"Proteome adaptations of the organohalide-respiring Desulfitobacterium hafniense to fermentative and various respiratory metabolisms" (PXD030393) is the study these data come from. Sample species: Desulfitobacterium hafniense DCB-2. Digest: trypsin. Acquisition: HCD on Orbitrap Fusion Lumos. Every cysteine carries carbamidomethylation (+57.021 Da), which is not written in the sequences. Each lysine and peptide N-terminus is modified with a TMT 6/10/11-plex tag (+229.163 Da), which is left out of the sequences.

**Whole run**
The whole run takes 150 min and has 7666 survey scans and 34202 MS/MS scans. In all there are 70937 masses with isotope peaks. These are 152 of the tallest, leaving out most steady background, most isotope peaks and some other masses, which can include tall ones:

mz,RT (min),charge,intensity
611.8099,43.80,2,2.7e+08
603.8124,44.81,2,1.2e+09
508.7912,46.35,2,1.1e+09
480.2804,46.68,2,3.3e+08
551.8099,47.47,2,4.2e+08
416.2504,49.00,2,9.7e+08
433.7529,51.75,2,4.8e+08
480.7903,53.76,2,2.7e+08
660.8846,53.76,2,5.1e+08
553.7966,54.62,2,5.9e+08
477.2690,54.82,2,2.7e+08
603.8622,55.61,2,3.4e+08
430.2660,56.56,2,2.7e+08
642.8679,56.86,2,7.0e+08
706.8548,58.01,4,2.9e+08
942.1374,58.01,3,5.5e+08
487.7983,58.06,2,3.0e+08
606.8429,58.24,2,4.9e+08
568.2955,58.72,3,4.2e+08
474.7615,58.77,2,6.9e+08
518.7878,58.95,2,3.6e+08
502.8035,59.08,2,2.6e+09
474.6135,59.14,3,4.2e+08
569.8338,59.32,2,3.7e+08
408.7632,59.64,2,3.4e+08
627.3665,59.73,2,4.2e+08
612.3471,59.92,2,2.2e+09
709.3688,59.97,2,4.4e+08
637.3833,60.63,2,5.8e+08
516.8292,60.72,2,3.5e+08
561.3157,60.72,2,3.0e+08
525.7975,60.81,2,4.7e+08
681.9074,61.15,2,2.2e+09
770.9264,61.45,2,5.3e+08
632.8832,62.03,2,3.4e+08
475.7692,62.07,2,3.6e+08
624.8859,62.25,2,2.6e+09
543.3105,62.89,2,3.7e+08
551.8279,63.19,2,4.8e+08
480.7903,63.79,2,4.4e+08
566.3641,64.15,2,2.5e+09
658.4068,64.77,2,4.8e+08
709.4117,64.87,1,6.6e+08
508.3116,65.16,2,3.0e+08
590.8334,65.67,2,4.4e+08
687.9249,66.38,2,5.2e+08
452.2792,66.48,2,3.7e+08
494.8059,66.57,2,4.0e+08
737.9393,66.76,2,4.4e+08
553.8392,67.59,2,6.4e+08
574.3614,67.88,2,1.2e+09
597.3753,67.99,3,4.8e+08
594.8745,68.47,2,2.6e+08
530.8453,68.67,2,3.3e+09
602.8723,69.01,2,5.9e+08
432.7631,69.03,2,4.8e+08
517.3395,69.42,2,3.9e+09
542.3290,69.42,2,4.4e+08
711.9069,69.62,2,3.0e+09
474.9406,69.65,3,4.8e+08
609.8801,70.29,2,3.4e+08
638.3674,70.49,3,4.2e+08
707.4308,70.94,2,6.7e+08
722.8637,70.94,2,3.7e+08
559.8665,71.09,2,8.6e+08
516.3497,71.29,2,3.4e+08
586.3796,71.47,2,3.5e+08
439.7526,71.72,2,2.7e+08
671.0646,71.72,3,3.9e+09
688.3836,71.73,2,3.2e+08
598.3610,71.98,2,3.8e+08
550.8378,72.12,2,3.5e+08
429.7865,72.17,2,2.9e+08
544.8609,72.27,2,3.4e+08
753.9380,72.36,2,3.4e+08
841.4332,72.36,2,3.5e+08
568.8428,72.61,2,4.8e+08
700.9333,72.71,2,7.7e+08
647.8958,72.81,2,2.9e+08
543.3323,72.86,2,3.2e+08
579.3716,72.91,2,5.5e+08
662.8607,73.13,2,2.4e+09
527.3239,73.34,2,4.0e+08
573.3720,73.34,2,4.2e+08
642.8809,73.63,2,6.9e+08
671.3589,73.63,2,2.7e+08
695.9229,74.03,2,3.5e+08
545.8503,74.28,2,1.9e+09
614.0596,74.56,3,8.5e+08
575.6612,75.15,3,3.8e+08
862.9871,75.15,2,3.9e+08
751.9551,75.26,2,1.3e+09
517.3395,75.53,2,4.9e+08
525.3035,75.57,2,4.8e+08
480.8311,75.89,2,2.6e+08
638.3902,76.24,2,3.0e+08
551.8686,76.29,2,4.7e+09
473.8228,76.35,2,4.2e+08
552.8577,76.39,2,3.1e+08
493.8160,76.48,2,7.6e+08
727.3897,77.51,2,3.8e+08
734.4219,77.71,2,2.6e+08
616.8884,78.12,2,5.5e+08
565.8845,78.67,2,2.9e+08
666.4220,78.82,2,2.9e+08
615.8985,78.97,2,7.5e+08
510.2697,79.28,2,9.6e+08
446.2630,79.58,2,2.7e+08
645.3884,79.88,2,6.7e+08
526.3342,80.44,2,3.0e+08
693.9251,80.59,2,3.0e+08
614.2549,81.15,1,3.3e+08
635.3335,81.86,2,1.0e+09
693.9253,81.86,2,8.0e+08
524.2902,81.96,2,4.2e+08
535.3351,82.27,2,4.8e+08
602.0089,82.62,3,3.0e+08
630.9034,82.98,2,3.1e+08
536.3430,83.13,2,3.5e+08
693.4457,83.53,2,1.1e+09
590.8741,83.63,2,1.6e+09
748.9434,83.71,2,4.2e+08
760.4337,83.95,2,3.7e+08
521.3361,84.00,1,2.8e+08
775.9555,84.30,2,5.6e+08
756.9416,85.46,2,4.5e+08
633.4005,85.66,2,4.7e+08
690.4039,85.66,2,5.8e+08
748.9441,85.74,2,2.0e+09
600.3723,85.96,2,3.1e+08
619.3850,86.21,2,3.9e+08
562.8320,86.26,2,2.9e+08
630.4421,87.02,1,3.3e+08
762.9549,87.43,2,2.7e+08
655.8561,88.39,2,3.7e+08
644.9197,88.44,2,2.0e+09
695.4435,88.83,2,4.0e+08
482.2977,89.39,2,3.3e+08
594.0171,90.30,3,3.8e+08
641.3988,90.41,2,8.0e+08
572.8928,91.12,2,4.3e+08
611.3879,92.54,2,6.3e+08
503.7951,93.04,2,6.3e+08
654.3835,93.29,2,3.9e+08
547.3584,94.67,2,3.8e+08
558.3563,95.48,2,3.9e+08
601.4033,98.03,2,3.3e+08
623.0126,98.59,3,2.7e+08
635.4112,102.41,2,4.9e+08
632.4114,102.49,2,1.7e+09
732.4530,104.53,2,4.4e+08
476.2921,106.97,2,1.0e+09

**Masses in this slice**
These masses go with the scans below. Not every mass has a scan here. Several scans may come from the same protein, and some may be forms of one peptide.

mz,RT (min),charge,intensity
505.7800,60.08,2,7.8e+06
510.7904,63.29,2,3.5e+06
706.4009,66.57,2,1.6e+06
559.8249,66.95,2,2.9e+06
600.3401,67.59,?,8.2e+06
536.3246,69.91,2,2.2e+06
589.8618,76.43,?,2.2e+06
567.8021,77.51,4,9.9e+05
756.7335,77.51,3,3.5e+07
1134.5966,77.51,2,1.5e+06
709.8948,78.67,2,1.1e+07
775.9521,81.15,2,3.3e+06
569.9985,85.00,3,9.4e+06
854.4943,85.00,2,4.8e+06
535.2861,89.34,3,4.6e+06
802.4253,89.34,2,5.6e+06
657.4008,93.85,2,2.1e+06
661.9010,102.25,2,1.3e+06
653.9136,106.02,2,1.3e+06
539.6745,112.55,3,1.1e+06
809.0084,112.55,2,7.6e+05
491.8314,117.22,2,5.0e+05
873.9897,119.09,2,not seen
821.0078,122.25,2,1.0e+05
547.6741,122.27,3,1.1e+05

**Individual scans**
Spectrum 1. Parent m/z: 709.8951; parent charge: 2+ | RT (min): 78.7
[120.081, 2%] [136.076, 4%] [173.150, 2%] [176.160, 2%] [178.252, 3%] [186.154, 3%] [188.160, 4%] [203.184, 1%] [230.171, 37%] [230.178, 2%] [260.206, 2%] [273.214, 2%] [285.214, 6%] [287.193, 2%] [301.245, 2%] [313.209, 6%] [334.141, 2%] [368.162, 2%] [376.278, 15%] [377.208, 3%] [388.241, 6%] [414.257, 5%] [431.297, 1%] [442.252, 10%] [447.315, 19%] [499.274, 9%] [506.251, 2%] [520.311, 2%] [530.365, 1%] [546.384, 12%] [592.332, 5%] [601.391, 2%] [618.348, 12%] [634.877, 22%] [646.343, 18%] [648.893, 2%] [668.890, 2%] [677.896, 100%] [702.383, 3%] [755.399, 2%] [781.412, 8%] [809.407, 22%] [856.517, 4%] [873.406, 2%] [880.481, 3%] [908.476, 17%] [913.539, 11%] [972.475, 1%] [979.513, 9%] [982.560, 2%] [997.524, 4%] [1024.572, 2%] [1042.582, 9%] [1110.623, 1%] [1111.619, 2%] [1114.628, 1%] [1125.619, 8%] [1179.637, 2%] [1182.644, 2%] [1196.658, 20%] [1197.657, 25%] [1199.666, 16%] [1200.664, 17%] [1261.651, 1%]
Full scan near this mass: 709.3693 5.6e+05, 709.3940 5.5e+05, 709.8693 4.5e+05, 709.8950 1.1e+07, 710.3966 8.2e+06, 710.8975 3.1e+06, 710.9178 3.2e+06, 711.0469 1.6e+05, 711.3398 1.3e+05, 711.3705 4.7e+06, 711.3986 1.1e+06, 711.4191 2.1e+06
Identified fragments:
immonium F 120.081
immonium Y 136.076
cleaved tag 230.171
y1 376.278
b1 377.208
b2-CH4SO 442.252
y2 447.315
b3-CH4SO 499.274
b2 506.251
y3 546.384
b4-CH4SO 646.343
prec-CH4SO 2+ 677.896
b5-CH4SO 809.407
y5 856.517
b5 873.406
b6-CH4SO 908.476
y6 913.539
b6 972.475
b7-CH4SO 979.513
y7-H2O 1024.572
y7 1042.582
Proposed sequence: M(+15.99)EGFYVAK, firm, 99%

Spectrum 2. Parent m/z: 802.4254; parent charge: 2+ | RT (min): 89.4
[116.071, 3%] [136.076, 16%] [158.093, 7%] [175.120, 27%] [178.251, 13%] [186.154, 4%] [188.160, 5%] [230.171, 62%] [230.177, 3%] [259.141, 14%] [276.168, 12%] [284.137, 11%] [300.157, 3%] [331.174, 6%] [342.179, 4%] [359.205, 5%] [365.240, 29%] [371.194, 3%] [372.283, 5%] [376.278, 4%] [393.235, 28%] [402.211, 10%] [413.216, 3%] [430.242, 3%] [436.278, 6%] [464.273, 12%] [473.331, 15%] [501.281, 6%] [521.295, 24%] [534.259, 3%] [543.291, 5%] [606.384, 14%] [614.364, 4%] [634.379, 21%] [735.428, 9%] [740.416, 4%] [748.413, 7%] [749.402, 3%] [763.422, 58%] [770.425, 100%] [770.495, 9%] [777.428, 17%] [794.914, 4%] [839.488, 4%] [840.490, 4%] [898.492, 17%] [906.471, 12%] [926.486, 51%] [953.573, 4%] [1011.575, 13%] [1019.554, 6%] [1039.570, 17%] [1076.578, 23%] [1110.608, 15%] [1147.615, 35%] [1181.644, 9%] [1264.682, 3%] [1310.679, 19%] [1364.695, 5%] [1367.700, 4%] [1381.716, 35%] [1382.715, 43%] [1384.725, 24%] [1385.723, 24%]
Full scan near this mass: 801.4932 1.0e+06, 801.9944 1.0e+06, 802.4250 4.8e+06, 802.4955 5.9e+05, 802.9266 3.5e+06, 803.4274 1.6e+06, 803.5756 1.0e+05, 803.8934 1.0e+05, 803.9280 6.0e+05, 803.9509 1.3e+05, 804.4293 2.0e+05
Identified fragments:
immonium Y 136.076
y1-NH3 158.093
y1 175.120
cleaved tag 230.171
y2-NH3 259.141
y2 276.168
int(GIE) 300.157
y6-NH3 2+ 331.174
y3-CH4SO 359.205
a1 365.240
int(AGIE) 371.194
b1 393.235
y4-CH4SO 430.242
a2 436.278
b2 464.273
y5-CH4SO 501.281
b3 521.295
a4 606.384
y6-CH4SO 614.364
b4 634.379
a5 735.428
b5 763.422
prec-CH4SO 2+ 770.425
y7-CH4SO 777.428
a6 898.492
y8-CH4SO 906.471
b6 926.486
a7 1011.575
y9-CH4SO 1019.554
b7 1039.570
y10-CH4SO 1076.578
b8 1110.608
y11-CH4SO 1147.615
b9 1181.644
b10-CH4SO 1264.682
b10-H2O 1310.679
Proposed sequence: YAGIEYIAAM(+15.99)TR, firm, 99%

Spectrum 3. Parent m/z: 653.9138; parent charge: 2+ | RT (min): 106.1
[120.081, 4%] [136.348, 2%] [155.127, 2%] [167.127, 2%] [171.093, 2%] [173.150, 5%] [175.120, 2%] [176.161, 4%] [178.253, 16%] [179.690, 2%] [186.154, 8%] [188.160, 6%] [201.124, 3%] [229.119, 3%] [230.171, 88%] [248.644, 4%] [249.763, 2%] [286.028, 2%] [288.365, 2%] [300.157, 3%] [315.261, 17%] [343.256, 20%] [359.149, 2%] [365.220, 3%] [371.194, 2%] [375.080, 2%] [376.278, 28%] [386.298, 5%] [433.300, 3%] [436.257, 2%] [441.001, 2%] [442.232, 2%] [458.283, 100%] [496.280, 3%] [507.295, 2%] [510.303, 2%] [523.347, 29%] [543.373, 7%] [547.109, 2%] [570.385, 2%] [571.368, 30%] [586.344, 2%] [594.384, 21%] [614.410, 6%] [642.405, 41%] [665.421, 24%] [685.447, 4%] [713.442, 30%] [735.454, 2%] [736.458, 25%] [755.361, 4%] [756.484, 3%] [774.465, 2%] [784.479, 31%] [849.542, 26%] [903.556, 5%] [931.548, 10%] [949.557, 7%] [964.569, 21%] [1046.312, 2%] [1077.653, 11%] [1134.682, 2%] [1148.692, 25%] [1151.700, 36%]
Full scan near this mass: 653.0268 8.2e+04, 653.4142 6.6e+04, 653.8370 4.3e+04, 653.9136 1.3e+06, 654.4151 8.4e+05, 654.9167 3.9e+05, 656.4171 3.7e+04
Identified fragments:
immonium F 120.081
int(DL-CO) 201.124
int(DL) 229.119
cleaved tag 230.171
int(DLA) 300.157
a1 315.261
b1 343.256
int(DLAA) 371.194
y1 376.278
b2 458.283
y2 523.347
a3 543.373
b3 571.368
y3 594.384
a4 614.410
b4 642.405
y4 665.421
a5 685.447
b5 713.442
y5 736.458
a6 756.484
b6 784.479
y6 849.542
a7 903.556
b7 931.548
y7 964.569
Proposed sequence: LDLAAAFK, firm, 99%

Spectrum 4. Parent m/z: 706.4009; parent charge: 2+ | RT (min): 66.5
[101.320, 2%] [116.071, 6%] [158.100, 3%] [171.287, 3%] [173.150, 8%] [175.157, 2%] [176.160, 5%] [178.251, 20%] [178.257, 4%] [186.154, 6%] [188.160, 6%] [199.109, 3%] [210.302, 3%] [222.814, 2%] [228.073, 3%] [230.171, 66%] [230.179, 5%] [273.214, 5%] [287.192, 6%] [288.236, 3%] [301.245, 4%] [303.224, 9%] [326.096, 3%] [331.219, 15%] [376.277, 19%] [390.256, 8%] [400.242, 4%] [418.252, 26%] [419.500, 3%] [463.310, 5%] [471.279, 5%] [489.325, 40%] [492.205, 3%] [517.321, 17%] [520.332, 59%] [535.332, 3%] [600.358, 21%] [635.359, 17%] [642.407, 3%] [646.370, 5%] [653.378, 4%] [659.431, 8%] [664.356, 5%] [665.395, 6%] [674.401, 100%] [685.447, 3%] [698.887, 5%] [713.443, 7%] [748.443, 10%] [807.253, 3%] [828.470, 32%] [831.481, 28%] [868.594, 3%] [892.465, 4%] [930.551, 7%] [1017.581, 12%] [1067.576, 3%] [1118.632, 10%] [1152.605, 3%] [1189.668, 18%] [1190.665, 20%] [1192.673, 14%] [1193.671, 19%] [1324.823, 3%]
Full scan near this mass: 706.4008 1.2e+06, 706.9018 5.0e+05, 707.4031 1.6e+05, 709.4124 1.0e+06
Identified fragments:
cleaved tag 230.171
a1 303.224
b1 331.219
y1 376.277
a2 390.256
b2-H2O 400.242
b2 418.252
y2 463.310
a3 489.325
b3 517.321
y3 520.332
b4-CH4SO 600.358
y4 635.359
b4 664.356
prec-CH4SO 2+ 674.401
b5-CH4SO 713.443
y5 748.443
b6-CH4SO 828.470
y6-CH4SO 831.481
b6 892.465
y7-CH4SO 930.551
y8-CH4SO 1017.581
Proposed sequence: TSVM(+15.99)IDGSK, firm, 99%

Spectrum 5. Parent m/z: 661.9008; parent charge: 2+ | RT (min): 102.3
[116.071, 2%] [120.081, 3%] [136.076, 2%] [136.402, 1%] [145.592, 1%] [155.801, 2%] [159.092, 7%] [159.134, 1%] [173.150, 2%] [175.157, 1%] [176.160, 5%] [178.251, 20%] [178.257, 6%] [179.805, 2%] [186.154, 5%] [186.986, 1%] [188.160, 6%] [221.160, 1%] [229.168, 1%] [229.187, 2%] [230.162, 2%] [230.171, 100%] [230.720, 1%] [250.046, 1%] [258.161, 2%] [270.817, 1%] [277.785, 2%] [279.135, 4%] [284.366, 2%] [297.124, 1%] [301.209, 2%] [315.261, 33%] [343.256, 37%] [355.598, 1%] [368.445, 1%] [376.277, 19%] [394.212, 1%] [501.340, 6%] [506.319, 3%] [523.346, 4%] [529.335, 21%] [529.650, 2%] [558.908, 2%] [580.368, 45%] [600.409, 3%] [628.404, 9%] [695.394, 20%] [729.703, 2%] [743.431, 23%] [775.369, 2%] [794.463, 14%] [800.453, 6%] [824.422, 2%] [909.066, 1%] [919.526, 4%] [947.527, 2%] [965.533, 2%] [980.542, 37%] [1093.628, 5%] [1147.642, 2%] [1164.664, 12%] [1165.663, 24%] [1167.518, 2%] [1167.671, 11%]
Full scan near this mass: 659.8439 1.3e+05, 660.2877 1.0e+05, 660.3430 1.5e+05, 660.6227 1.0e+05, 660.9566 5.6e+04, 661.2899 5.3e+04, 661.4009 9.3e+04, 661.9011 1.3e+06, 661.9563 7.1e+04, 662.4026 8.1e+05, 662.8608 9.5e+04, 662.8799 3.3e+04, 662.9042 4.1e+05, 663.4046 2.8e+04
Identified fragments:
immonium F 120.081
immonium W 159.092
cleaved tag 230.171
a1 315.261
b1 343.256
y1 376.277
a2 501.340
y2-NH3 506.319
y2 523.346
b2 529.335
y3 580.368
a3 600.409
b3 628.404
y4 695.394
b4 743.431
y5 794.463
b5 800.453
a6 919.526
b6 947.527
y6 980.542
Proposed sequence: IWVDGFK, firm, 99%

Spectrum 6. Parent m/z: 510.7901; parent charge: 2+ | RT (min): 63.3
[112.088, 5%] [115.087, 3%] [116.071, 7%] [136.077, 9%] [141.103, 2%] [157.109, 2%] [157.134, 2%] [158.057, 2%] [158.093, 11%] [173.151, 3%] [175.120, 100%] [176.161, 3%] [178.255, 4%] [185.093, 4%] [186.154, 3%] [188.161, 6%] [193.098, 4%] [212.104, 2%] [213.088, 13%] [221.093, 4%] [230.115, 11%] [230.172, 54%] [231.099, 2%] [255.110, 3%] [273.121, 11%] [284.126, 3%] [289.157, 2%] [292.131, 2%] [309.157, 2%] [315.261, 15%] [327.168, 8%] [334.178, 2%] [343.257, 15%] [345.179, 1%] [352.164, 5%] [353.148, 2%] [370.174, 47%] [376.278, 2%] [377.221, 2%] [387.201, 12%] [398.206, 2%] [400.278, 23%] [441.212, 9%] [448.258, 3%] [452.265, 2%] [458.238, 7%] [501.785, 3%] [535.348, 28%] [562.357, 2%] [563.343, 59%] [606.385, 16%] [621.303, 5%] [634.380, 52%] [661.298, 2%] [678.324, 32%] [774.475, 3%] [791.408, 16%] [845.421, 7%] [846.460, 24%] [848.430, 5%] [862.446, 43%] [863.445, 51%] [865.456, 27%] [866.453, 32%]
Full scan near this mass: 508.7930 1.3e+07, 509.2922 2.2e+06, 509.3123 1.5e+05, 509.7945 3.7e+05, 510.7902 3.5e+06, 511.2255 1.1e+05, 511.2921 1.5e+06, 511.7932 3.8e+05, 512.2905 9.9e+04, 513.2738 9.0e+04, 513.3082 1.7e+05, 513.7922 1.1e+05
Identified fragments:
immonium R-NH3 112.088
immonium Y 136.077
y1-H2O 157.109
y1-NH3 158.093
y1 175.120
int(PD-CO) 185.093
int(GY-CO) 193.098
int(PD) 213.088
int(GY) 221.093
cleaved tag 230.172
y2-NH3 273.121
int(APD) 284.126
int(GYA) 292.131
a1 315.261
b1 343.257
y3-NH3 370.174
y3 387.201
b2 400.278
y4-NH3 441.212
y4 458.238
prec-H2O 2+ 501.785
a3 535.348
b3 563.343
a4 606.385
y5 621.303
b4 634.380
y6-NH3 661.298
y6 678.324
b6 846.460
Proposed sequence: LGYAPDR, firm, 98%

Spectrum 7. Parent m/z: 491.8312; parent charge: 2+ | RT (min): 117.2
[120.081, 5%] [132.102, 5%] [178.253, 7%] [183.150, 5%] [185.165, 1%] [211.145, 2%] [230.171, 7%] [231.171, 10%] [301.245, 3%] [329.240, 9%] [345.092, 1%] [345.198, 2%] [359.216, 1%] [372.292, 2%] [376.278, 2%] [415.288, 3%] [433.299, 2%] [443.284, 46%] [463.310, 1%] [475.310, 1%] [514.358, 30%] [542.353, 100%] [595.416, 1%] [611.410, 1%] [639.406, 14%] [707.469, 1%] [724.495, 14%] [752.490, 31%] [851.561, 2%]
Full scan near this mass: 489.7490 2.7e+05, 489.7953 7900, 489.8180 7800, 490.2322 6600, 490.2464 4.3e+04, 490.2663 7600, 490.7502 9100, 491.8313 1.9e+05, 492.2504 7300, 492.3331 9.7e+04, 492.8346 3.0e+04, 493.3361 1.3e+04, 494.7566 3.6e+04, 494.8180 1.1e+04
Identified fragments:
y1 132.102
int(PI-CO) 183.150
int(PI) 211.145
cleaved tag 230.171
y2 231.171
a1 301.245
b1 329.240
a2 415.288
b2 443.284
a3 514.358
b3 542.353
a4 611.410
b4 639.406
a5 724.495
b5 752.490
b6 851.561
Proposed sequence: VNVPIVL, firm, 98%

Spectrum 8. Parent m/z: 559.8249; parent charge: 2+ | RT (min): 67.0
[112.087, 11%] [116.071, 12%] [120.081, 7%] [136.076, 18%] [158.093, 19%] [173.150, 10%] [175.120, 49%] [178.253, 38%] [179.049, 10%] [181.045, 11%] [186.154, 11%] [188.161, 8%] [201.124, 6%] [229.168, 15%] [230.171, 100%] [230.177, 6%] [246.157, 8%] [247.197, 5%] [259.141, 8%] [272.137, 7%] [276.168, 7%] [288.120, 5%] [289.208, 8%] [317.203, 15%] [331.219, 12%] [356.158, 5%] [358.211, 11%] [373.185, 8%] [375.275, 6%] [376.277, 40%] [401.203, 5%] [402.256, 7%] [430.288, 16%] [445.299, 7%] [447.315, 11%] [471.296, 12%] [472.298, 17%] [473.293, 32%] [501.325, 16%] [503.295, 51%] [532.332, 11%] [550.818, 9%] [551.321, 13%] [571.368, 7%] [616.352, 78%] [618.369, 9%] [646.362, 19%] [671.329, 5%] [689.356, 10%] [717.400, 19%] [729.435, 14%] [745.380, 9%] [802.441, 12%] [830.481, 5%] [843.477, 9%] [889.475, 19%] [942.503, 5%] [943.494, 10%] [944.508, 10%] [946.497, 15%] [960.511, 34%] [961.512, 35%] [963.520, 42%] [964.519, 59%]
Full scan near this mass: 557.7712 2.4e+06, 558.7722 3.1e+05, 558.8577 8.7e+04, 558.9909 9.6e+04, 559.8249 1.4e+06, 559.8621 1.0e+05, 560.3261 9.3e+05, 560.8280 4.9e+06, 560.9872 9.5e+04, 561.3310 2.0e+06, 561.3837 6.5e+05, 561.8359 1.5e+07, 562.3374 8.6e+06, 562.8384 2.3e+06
Identified fragments:
immonium R-NH3 112.087
y1-NH3 158.093
y1 175.120
cleaved tag 230.171
y2-NH3 259.141
y2 276.168
a1 289.208
b1 317.203
y3-NH3 373.185
b2 430.288
b3 501.325
y4 503.295
prec-H2O 2+ 550.818
b4 616.352
y6 689.356
b5 729.435
y7 802.441
b6 843.477
Proposed sequence: SLADINTR, firm, 99%

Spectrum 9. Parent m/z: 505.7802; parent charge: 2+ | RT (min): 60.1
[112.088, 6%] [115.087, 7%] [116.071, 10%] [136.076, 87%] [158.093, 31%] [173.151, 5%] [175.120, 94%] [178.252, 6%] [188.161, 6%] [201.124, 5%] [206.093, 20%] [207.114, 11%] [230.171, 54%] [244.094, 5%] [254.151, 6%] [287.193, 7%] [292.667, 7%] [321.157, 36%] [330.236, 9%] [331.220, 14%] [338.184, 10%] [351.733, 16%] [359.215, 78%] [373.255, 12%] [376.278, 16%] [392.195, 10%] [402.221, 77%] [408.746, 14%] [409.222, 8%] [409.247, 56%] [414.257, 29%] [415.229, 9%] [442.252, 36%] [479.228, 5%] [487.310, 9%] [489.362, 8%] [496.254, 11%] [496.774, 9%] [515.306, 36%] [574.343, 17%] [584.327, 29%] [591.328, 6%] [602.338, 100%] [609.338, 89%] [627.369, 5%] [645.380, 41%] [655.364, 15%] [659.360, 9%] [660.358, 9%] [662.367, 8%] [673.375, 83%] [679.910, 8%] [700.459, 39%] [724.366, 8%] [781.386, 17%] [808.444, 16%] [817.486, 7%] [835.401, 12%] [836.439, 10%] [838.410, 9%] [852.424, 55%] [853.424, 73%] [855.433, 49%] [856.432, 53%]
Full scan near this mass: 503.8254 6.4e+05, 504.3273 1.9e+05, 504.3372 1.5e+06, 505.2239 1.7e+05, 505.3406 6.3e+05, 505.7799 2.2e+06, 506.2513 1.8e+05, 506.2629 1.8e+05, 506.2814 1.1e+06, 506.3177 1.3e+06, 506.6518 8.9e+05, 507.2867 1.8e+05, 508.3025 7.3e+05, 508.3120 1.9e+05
Identified fragments:
immonium R-NH3 112.088
immonium Y 136.076
y1-NH3 158.093
y1 175.120
int(LS) 201.124
cleaved tag 230.171
b1 287.193
y2-NH3 321.157
y2 338.184
y3-NH3 392.195
b2 402.221
y3 409.222
y4-NH3 479.228
a3 487.310
y4 496.254
prec-H2O 2+ 496.774
b3 515.306
a4 574.343
b4-H2O 584.327
y5-H2O 591.328
b4 602.338
y5 609.338
a5 645.380
b5-H2O 655.364
b5 673.375
y6 724.366
a6 808.444
b6 836.439
Proposed sequence: GDLSAYR, firm, 99%

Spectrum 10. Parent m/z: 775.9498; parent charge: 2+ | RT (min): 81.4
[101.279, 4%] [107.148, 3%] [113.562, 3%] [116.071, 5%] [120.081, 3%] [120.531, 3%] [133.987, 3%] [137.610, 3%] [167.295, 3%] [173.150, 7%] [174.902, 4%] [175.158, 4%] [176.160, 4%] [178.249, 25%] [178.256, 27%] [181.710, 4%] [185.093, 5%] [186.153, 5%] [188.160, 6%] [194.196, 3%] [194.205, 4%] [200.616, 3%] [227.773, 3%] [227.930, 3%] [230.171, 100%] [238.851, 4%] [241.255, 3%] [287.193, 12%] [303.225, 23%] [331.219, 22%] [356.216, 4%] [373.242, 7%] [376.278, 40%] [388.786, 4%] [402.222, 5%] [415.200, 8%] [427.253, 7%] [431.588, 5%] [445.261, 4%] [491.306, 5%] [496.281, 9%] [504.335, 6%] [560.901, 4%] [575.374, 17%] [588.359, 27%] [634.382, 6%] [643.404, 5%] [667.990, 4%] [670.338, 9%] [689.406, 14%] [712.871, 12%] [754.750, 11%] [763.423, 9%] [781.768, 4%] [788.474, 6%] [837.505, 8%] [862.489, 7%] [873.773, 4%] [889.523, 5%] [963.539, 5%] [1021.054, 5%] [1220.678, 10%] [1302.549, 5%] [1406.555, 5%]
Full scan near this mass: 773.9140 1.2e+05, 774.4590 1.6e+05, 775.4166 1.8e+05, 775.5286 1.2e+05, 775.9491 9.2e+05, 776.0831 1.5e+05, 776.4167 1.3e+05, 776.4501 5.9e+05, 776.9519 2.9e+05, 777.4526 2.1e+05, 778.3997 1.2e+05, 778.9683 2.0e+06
Identified fragments:
immonium F 120.081
cleaved tag 230.171
a1 303.225
b1 331.219
y1 376.278
y6 2+ 445.261
y2 491.306
y3 588.359
y4 689.406
b5 763.423
y5 788.474
b6 862.489
y6 889.523
b7 963.539
y9 1220.678
Proposed sequence: TPSFTVTPDK, firm, 99%

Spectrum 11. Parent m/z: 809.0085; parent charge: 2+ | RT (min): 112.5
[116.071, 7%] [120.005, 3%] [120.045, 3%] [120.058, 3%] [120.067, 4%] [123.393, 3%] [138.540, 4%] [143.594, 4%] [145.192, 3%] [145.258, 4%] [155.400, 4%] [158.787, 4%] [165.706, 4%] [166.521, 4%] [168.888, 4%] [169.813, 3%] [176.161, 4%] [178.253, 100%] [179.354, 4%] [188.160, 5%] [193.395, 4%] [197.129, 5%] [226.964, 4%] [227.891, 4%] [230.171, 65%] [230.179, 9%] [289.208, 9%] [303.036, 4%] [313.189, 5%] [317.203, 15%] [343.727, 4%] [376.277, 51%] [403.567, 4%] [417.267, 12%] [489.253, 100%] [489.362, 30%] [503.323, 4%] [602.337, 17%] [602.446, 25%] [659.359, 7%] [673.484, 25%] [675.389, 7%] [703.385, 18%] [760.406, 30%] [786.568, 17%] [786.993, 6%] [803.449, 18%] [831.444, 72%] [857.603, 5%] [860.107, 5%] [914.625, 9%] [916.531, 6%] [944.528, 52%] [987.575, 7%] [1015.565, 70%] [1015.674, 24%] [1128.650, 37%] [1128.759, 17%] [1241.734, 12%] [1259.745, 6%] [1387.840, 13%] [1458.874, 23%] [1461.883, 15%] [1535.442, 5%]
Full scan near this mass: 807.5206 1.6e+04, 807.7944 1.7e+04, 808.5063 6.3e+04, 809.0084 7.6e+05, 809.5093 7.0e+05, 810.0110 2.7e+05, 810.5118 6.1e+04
Identified fragments:
cleaved tag 230.171
a1 289.208
int(GALA) 313.189
b1 317.203
y1 376.277
b3 489.253
y2 489.362
b4 602.337
y3 602.446
y4 673.484
a5 675.389
b5 703.385
b6 760.406
y5 786.568
a7 803.449
b7 831.444
y6 857.603
y7 914.625
a8 916.531
b8 944.528
a9 987.575
b9 1015.565
y8 1015.674
b10 1128.650
y9 1128.759
b11 1241.734
Proposed sequence: SGDLTGALALLK, firm, 99%

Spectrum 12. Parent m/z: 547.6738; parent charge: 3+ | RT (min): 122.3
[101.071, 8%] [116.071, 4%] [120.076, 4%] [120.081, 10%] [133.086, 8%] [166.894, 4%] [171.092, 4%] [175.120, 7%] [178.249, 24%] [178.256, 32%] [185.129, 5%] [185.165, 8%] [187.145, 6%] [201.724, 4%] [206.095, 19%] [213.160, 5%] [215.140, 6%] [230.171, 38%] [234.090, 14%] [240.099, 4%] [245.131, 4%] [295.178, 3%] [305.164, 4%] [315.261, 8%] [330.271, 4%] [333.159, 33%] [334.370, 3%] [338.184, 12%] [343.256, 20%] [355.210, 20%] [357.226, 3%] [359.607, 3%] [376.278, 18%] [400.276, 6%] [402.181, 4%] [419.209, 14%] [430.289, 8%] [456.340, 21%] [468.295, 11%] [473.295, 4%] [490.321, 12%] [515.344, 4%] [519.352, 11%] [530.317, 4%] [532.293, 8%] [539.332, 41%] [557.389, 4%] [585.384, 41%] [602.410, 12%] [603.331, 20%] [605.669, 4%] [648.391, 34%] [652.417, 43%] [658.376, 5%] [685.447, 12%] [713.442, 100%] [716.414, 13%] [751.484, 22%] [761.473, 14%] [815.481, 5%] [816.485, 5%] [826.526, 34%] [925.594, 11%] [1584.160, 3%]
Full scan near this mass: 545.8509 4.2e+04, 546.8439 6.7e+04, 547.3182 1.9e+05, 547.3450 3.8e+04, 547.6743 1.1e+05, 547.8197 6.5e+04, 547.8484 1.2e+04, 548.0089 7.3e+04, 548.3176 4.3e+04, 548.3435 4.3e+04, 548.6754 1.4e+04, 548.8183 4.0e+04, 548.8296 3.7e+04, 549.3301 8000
Identified fragments:
immonium Q 101.071
y1 175.120
cleaved tag 230.171
a1 315.261
b1 343.256
y3-CH4SO 355.210
y3-NH3 402.181
y3 419.209
b2 456.340
y4-CH4SO 468.295
y4 532.293
y5-CH4SO 539.332
a3 557.389
b3 585.384
y5 603.331
y6-CH4SO 652.417
a4 685.447
b4 713.442
y6 716.414
y7-CH4SO 751.484
y7 815.481
y7 isotope 816.485
b5 826.526
b6 925.594
Proposed sequence: ILEQIVLALPM(+15.99)R, firm, 99%

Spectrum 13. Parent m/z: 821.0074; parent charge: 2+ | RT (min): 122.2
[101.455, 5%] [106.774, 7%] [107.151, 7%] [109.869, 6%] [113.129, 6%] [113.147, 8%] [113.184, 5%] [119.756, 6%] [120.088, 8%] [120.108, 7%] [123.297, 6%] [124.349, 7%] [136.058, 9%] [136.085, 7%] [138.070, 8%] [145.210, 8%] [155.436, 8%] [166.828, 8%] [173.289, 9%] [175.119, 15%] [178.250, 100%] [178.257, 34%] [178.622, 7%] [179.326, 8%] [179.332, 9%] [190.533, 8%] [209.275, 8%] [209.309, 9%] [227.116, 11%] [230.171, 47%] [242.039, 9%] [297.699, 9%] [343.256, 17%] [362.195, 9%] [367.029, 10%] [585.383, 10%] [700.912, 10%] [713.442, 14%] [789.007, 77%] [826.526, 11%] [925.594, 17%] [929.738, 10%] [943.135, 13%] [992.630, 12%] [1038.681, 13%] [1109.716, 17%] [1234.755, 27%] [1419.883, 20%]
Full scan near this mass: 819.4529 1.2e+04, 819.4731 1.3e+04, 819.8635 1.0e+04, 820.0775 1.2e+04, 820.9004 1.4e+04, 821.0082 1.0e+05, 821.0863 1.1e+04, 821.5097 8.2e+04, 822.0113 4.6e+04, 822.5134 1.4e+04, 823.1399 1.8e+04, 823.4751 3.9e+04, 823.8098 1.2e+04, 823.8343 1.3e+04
The same neutral mass as scan 12, at another charge and at about the same time. Recurring here: that scan's b1, b3, b4, b5, b6 and y1.
Identified fragments:
y1 175.119
cleaved tag 230.171
b1 343.256
b3 585.383
b4 713.442
prec-CH4SO 2+ 789.007
b5 826.526
b6 925.594
y9-CH4SO 992.630
b7 1038.681
b8 1109.716
y11-CH4SO 1234.755
Proposed sequence: ILEQIVLALPM(+15.99)R, firm, 99%

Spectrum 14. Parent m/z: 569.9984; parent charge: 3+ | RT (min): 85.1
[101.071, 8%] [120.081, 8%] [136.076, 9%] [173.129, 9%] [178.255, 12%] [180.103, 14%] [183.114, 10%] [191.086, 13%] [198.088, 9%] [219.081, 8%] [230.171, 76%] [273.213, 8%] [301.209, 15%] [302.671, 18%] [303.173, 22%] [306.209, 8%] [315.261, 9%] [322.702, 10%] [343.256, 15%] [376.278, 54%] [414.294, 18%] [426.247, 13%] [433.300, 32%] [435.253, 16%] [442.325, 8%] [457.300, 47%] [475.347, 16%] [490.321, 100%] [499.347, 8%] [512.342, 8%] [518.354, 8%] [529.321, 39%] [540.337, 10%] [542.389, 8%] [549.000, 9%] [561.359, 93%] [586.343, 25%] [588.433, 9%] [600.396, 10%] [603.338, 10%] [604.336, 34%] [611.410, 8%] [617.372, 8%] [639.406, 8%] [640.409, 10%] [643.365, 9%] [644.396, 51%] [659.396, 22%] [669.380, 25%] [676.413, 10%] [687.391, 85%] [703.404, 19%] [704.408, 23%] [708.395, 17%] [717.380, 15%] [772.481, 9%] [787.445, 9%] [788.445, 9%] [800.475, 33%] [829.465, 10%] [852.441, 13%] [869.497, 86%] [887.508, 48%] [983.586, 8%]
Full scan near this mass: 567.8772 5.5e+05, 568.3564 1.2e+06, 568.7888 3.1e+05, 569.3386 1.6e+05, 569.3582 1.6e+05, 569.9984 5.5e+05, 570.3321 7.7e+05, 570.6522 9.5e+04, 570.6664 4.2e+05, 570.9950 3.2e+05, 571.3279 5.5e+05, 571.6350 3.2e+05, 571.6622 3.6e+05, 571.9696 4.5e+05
Identified fragments:
int(M(+15.99)A-CO) 191.086
int(M(+15.99)A) 219.081
cleaved tag 230.171
a1 273.213
b1 301.209
y1 376.278
b2 414.294
y2 433.300
y3 490.321
b3 529.321
y4 561.359
b4 586.343
y5-CH4SO 644.396
a5 659.396
b5-H2O 669.380
b5 687.391
y5 708.395
a6 772.481
b6 800.475
b7-H2O 869.497
b7 887.508
Proposed sequence: AIDGTLSIM(+15.99)AGGK, firm, 99%

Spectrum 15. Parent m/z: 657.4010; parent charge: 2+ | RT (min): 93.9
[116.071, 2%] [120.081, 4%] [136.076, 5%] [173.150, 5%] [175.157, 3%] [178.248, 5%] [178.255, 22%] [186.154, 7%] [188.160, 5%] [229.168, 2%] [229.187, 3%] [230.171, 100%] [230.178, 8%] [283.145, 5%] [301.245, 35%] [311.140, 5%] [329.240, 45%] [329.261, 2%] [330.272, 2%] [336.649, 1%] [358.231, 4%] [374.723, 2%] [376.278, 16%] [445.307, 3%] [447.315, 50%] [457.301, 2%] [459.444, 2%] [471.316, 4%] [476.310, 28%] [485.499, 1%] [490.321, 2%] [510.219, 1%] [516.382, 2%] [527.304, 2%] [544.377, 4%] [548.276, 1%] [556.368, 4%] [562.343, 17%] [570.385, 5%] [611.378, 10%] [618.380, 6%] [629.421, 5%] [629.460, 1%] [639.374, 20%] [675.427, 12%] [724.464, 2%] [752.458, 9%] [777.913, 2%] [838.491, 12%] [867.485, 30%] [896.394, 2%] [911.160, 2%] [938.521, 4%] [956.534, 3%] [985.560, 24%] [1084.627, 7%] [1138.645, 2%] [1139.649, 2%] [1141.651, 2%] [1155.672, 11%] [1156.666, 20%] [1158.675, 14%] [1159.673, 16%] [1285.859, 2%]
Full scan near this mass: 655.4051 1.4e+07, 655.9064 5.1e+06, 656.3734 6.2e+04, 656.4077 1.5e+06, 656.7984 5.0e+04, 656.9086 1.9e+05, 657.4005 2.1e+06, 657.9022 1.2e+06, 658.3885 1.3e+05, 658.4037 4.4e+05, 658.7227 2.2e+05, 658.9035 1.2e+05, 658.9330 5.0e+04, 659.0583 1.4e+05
Identified fragments:
immonium F 120.081
immonium Y 136.076
cleaved tag 230.171
int(FY-CO) 283.145
a1 301.245
int(FY) 311.140
b1 329.240
y1 376.278
y2 447.315
b2 476.310
y3 562.343
a3 611.378
b3 639.374
y4 675.427
a4 724.464
b4 752.458
y5 838.491
b5 867.485
b6 938.521
y6 985.560
Proposed sequence: VFYIDAK, firm, 99%

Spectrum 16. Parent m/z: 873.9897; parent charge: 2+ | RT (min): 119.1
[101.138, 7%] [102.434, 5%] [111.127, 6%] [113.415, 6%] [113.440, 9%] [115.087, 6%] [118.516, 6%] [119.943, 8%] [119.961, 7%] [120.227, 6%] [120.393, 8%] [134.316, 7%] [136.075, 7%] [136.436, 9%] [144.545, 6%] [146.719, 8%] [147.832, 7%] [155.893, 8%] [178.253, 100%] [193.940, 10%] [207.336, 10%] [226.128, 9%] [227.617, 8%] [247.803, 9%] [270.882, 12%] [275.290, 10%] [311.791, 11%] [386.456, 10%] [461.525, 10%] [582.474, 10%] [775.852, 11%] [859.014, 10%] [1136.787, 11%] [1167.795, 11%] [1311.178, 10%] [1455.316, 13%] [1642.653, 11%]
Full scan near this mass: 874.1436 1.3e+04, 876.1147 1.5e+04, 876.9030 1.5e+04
Identified fragments: no ion series assigned
Proposed sequence: unknown

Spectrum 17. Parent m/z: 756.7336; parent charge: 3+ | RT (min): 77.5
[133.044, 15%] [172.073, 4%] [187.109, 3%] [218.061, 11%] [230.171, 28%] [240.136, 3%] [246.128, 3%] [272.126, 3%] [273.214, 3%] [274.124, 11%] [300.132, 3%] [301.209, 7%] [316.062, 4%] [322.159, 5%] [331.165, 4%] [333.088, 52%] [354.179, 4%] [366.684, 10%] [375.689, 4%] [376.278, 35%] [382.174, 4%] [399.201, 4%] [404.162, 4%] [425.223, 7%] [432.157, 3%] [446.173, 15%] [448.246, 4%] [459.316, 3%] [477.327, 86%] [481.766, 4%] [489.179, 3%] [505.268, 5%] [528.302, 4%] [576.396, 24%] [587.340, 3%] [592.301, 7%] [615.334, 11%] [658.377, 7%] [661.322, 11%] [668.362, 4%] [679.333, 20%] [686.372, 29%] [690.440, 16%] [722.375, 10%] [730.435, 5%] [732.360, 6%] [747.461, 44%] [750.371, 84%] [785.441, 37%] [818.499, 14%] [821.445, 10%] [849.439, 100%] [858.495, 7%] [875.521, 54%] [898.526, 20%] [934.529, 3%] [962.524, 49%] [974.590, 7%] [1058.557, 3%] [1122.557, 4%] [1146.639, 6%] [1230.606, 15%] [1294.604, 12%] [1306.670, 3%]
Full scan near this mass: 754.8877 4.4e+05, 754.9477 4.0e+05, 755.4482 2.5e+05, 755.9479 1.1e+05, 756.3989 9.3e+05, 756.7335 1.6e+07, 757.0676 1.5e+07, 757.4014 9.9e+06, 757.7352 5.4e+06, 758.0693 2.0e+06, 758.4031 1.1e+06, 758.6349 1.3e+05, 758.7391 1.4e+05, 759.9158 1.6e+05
Identified fragments:
immonium C(cam) 133.044
int(GN) 172.073
int(CG) 218.061
cleaved tag 230.171
int(LC-CO) 246.128
int(GDV) 272.126
a1 273.214
int(LC) 274.124
int(GAGN) 300.132
b1 301.209
int(CGD) 333.088
y1 376.278
int(CGDV) 432.157
int(LCGD) 446.173
b2 448.246
y2-H2O 459.316
y2 477.327
b3 505.268
b4-CH4SO 528.302
y3 576.396
b4 592.301
b5-CH4SO 615.334
b5-H2O 661.322
b5 679.333
b6-CH4SO 686.372
y4 690.440
a6 722.375
y5-NH3 730.435
b6-H2O 732.360
y5 747.461
b6 750.371
b7-CH4SO 785.441
y6 818.499
a7 821.445
b7 849.439
y7-NH3 858.495
y7 875.521
b8-CH4SO 898.526
a8 934.529
b8 962.524
y8 974.590
b9-CH4SO 1058.557
b9 1122.557
y10 1146.639
b11-CH4SO 1230.606
b11 1294.604
y11 1306.670
Proposed sequence: AM(+15.99)GSSAVLCGDVGAGNVTK, firm, 99%

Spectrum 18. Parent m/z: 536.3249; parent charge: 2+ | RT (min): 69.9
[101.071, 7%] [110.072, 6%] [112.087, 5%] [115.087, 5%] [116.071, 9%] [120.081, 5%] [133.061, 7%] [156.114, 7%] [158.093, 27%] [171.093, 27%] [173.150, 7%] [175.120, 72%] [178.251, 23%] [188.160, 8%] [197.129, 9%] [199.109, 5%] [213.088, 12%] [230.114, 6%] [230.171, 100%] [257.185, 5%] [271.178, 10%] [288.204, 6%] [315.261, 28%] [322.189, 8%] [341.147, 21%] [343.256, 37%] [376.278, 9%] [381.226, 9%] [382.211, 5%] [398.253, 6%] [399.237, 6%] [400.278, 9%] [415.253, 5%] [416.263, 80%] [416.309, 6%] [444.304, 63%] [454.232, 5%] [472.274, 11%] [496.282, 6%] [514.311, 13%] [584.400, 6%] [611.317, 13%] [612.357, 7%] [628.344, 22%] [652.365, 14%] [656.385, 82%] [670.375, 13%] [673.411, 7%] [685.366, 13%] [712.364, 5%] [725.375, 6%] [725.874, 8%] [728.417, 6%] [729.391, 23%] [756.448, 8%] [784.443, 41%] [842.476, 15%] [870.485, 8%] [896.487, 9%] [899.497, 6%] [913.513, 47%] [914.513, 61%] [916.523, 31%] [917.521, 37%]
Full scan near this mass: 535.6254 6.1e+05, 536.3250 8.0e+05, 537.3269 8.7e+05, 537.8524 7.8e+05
Identified fragments:
immonium Q 101.071
immonium R-NH3 112.087
y1-NH3 158.093
y1 175.120
int(TP) 199.109
int(PD) 213.088
cleaved tag 230.171
y2-NH3 271.178
y2 288.204
a1 315.261
int(PDQ) 341.147
b1 343.256
y3-H2O 398.253
y3-NH3 399.237
y3 416.263
a2 416.309
b2 444.304
int(PDQL) 454.232
y5-NH3 611.317
y5 628.344
b4 656.385
y6-NH3 712.364
y6 729.391
a5 756.448
b5 784.443
Proposed sequence: ITPDQLR, good, 95%

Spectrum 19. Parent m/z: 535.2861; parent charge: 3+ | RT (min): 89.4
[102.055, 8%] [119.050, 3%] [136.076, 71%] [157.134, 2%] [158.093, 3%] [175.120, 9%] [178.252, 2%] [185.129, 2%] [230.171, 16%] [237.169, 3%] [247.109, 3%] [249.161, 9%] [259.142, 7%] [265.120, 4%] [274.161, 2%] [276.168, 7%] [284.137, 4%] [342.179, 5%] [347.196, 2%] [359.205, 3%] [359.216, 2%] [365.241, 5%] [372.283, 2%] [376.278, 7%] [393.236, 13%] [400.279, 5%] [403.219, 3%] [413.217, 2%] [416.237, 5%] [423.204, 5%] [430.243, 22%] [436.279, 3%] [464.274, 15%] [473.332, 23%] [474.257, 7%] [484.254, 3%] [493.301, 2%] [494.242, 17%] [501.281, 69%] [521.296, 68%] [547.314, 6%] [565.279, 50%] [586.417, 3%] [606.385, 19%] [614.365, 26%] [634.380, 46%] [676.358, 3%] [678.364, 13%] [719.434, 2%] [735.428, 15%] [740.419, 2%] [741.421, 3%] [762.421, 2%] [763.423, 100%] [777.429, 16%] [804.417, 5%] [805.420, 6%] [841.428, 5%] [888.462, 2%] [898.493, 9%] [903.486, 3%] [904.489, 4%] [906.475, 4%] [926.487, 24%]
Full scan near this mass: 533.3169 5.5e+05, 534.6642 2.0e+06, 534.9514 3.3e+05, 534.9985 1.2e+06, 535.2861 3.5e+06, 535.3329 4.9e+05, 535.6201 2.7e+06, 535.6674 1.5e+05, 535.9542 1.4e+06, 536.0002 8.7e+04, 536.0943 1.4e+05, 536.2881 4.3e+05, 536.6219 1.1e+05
The same neutral mass as scan 2, at another charge and at about the same time. Recurring here: scan 2's b1, b2, b3, b4, b5, b6, y1 and y2.
Identified fragments:
immonium E 102.055
immonium Y 136.076
int(IA-CO) 157.134
y1-NH3 158.093
y1 175.120
int(IA) 185.129
cleaved tag 230.171
y2-NH3 259.142
y2 276.168
y3-CH4SO 359.205
a1 365.241
b1 393.236
y3 423.204
y4-CH4SO 430.243
a2 436.279
b2 464.274
a3 493.301
y4 494.242
y5-CH4SO 501.281
b3 521.296
y5 565.279
a4 606.385
y6-CH4SO 614.365
b4 634.380
y6 678.364
a5 735.428
b5 763.423
y7-CH4SO 777.429
y7 841.428
a6 898.493
y8-CH4SO 906.475
b6 926.487
Proposed sequence: YAGIEYIAAM(+15.99)TR, firm, 99%
Another precursor seems to contribute: GIM(+15.99)EQVILPK/3 at m/z 534.66, with y1 376.278, b2 400.279, y2 473.332, b3 547.314, y3 586.417, b4 676.358, b5 804.417, b6 903.486

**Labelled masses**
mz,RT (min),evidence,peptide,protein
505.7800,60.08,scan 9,GDLSAYR,"DNA binding domain protein, excisionase family (B8FWR4)"
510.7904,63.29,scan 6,LGYAPDR,dnaG
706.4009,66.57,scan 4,TSVM(+15.99)IDGSK,"Fructose-1,6-bisphosphate aldolase, class II (B8FZ82)"
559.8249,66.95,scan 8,SLADINTR,"Transcriptional regulator, CdaR (B8FTE4)"
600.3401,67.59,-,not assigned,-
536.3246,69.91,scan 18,ITPDQLR,addB
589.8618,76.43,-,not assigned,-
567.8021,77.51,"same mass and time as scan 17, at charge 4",AM(+15.99)GSSAVLCGDVGAGNVTK,2-hydroxy-3-oxopropionate reductase (B8G116)
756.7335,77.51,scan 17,AM(+15.99)GSSAVLCGDVGAGNVTK,2-hydroxy-3-oxopropionate reductase (B8G116)
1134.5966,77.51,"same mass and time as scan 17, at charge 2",AM(+15.99)GSSAVLCGDVGAGNVTK,2-hydroxy-3-oxopropionate reductase (B8G116)
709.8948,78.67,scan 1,M(+15.99)EGFYVAK,"DNA binding domain protein, excisionase family (B8FWR4)"
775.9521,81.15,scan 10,TPSFTVTPDK,dnaG
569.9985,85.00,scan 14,AIDGTLSIM(+15.99)AGGK,2-hydroxy-3-oxopropionate reductase (B8G116)
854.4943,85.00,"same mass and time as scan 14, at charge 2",AIDGTLSIM(+15.99)AGGK,2-hydroxy-3-oxopropionate reductase (B8G116)
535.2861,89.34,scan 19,YAGIEYIAAM(+15.99)TR,"Fructose-1,6-bisphosphate aldolase, class II (B8FZ82)"
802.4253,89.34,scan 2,YAGIEYIAAM(+15.99)TR,"Fructose-1,6-bisphosphate aldolase, class II (B8FZ82)"
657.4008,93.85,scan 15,VFYIDAK,pPIWI-RE three-gene island domain-containing protein (B8FVS5)
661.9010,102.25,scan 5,IWVDGFK,addB
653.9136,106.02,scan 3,LDLAAAFK,"Transcriptional regulator, CdaR (B8FTE4)"
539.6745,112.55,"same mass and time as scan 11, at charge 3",SGDLTGALALLK,dnaG
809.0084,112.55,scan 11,SGDLTGALALLK,dnaG
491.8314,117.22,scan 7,VNVPIVL,"Fructose-1,6-bisphosphate aldolase, class II (B8FZ82)"
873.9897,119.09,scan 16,not assigned,-
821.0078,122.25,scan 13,ILEQIVLALPM(+15.99)R,DUF177 domain-containing protein (B8FRT1)
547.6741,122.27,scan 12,ILEQIVLALPM(+15.99)R,DUF177 domain-containing protein (B8FRT1)

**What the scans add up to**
- Scans 1 and 9: 2 peptides of DNA binding domain protein, excisionase family (Dhaf_4561, B8FWR4). These scans cover residues 29-35 and 186-193 of its 335 residues.
- Scans 2, 4, 7 and 19: 3 peptides of Fructose-1,6-bisphosphate aldolase, class II (Dhaf_4839, B8FZ82). These scans cover residues 56-67, 99-107 and 201-207 of its 284 residues.
- Scans 3 and 8: 2 peptides of Transcriptional regulator, CdaR (Dhaf_2347, B8FTE4). These scans cover residues 382-397 of its 408 residues.
- Scans 5 and 18: 2 peptides of ATP-dependent helicase/deoxyribonuclease subunit B (addB, B8FXD8). These scans cover residues 133-139 and 195-201 of its 1218 residues.
- Scans 6, 10 and 11: 3 peptides of DNA primase (dnaG, B8FTY2). These scans cover residues 47-56, 159-165 and 592-603 of its 614 residues.
- Scans 14 and 17: 2 peptides of 2-hydroxy-3-oxopropionate reductase (Dhaf_1173, B8G116). These scans cover residues 127-139 and 152-170 of its 296 residues.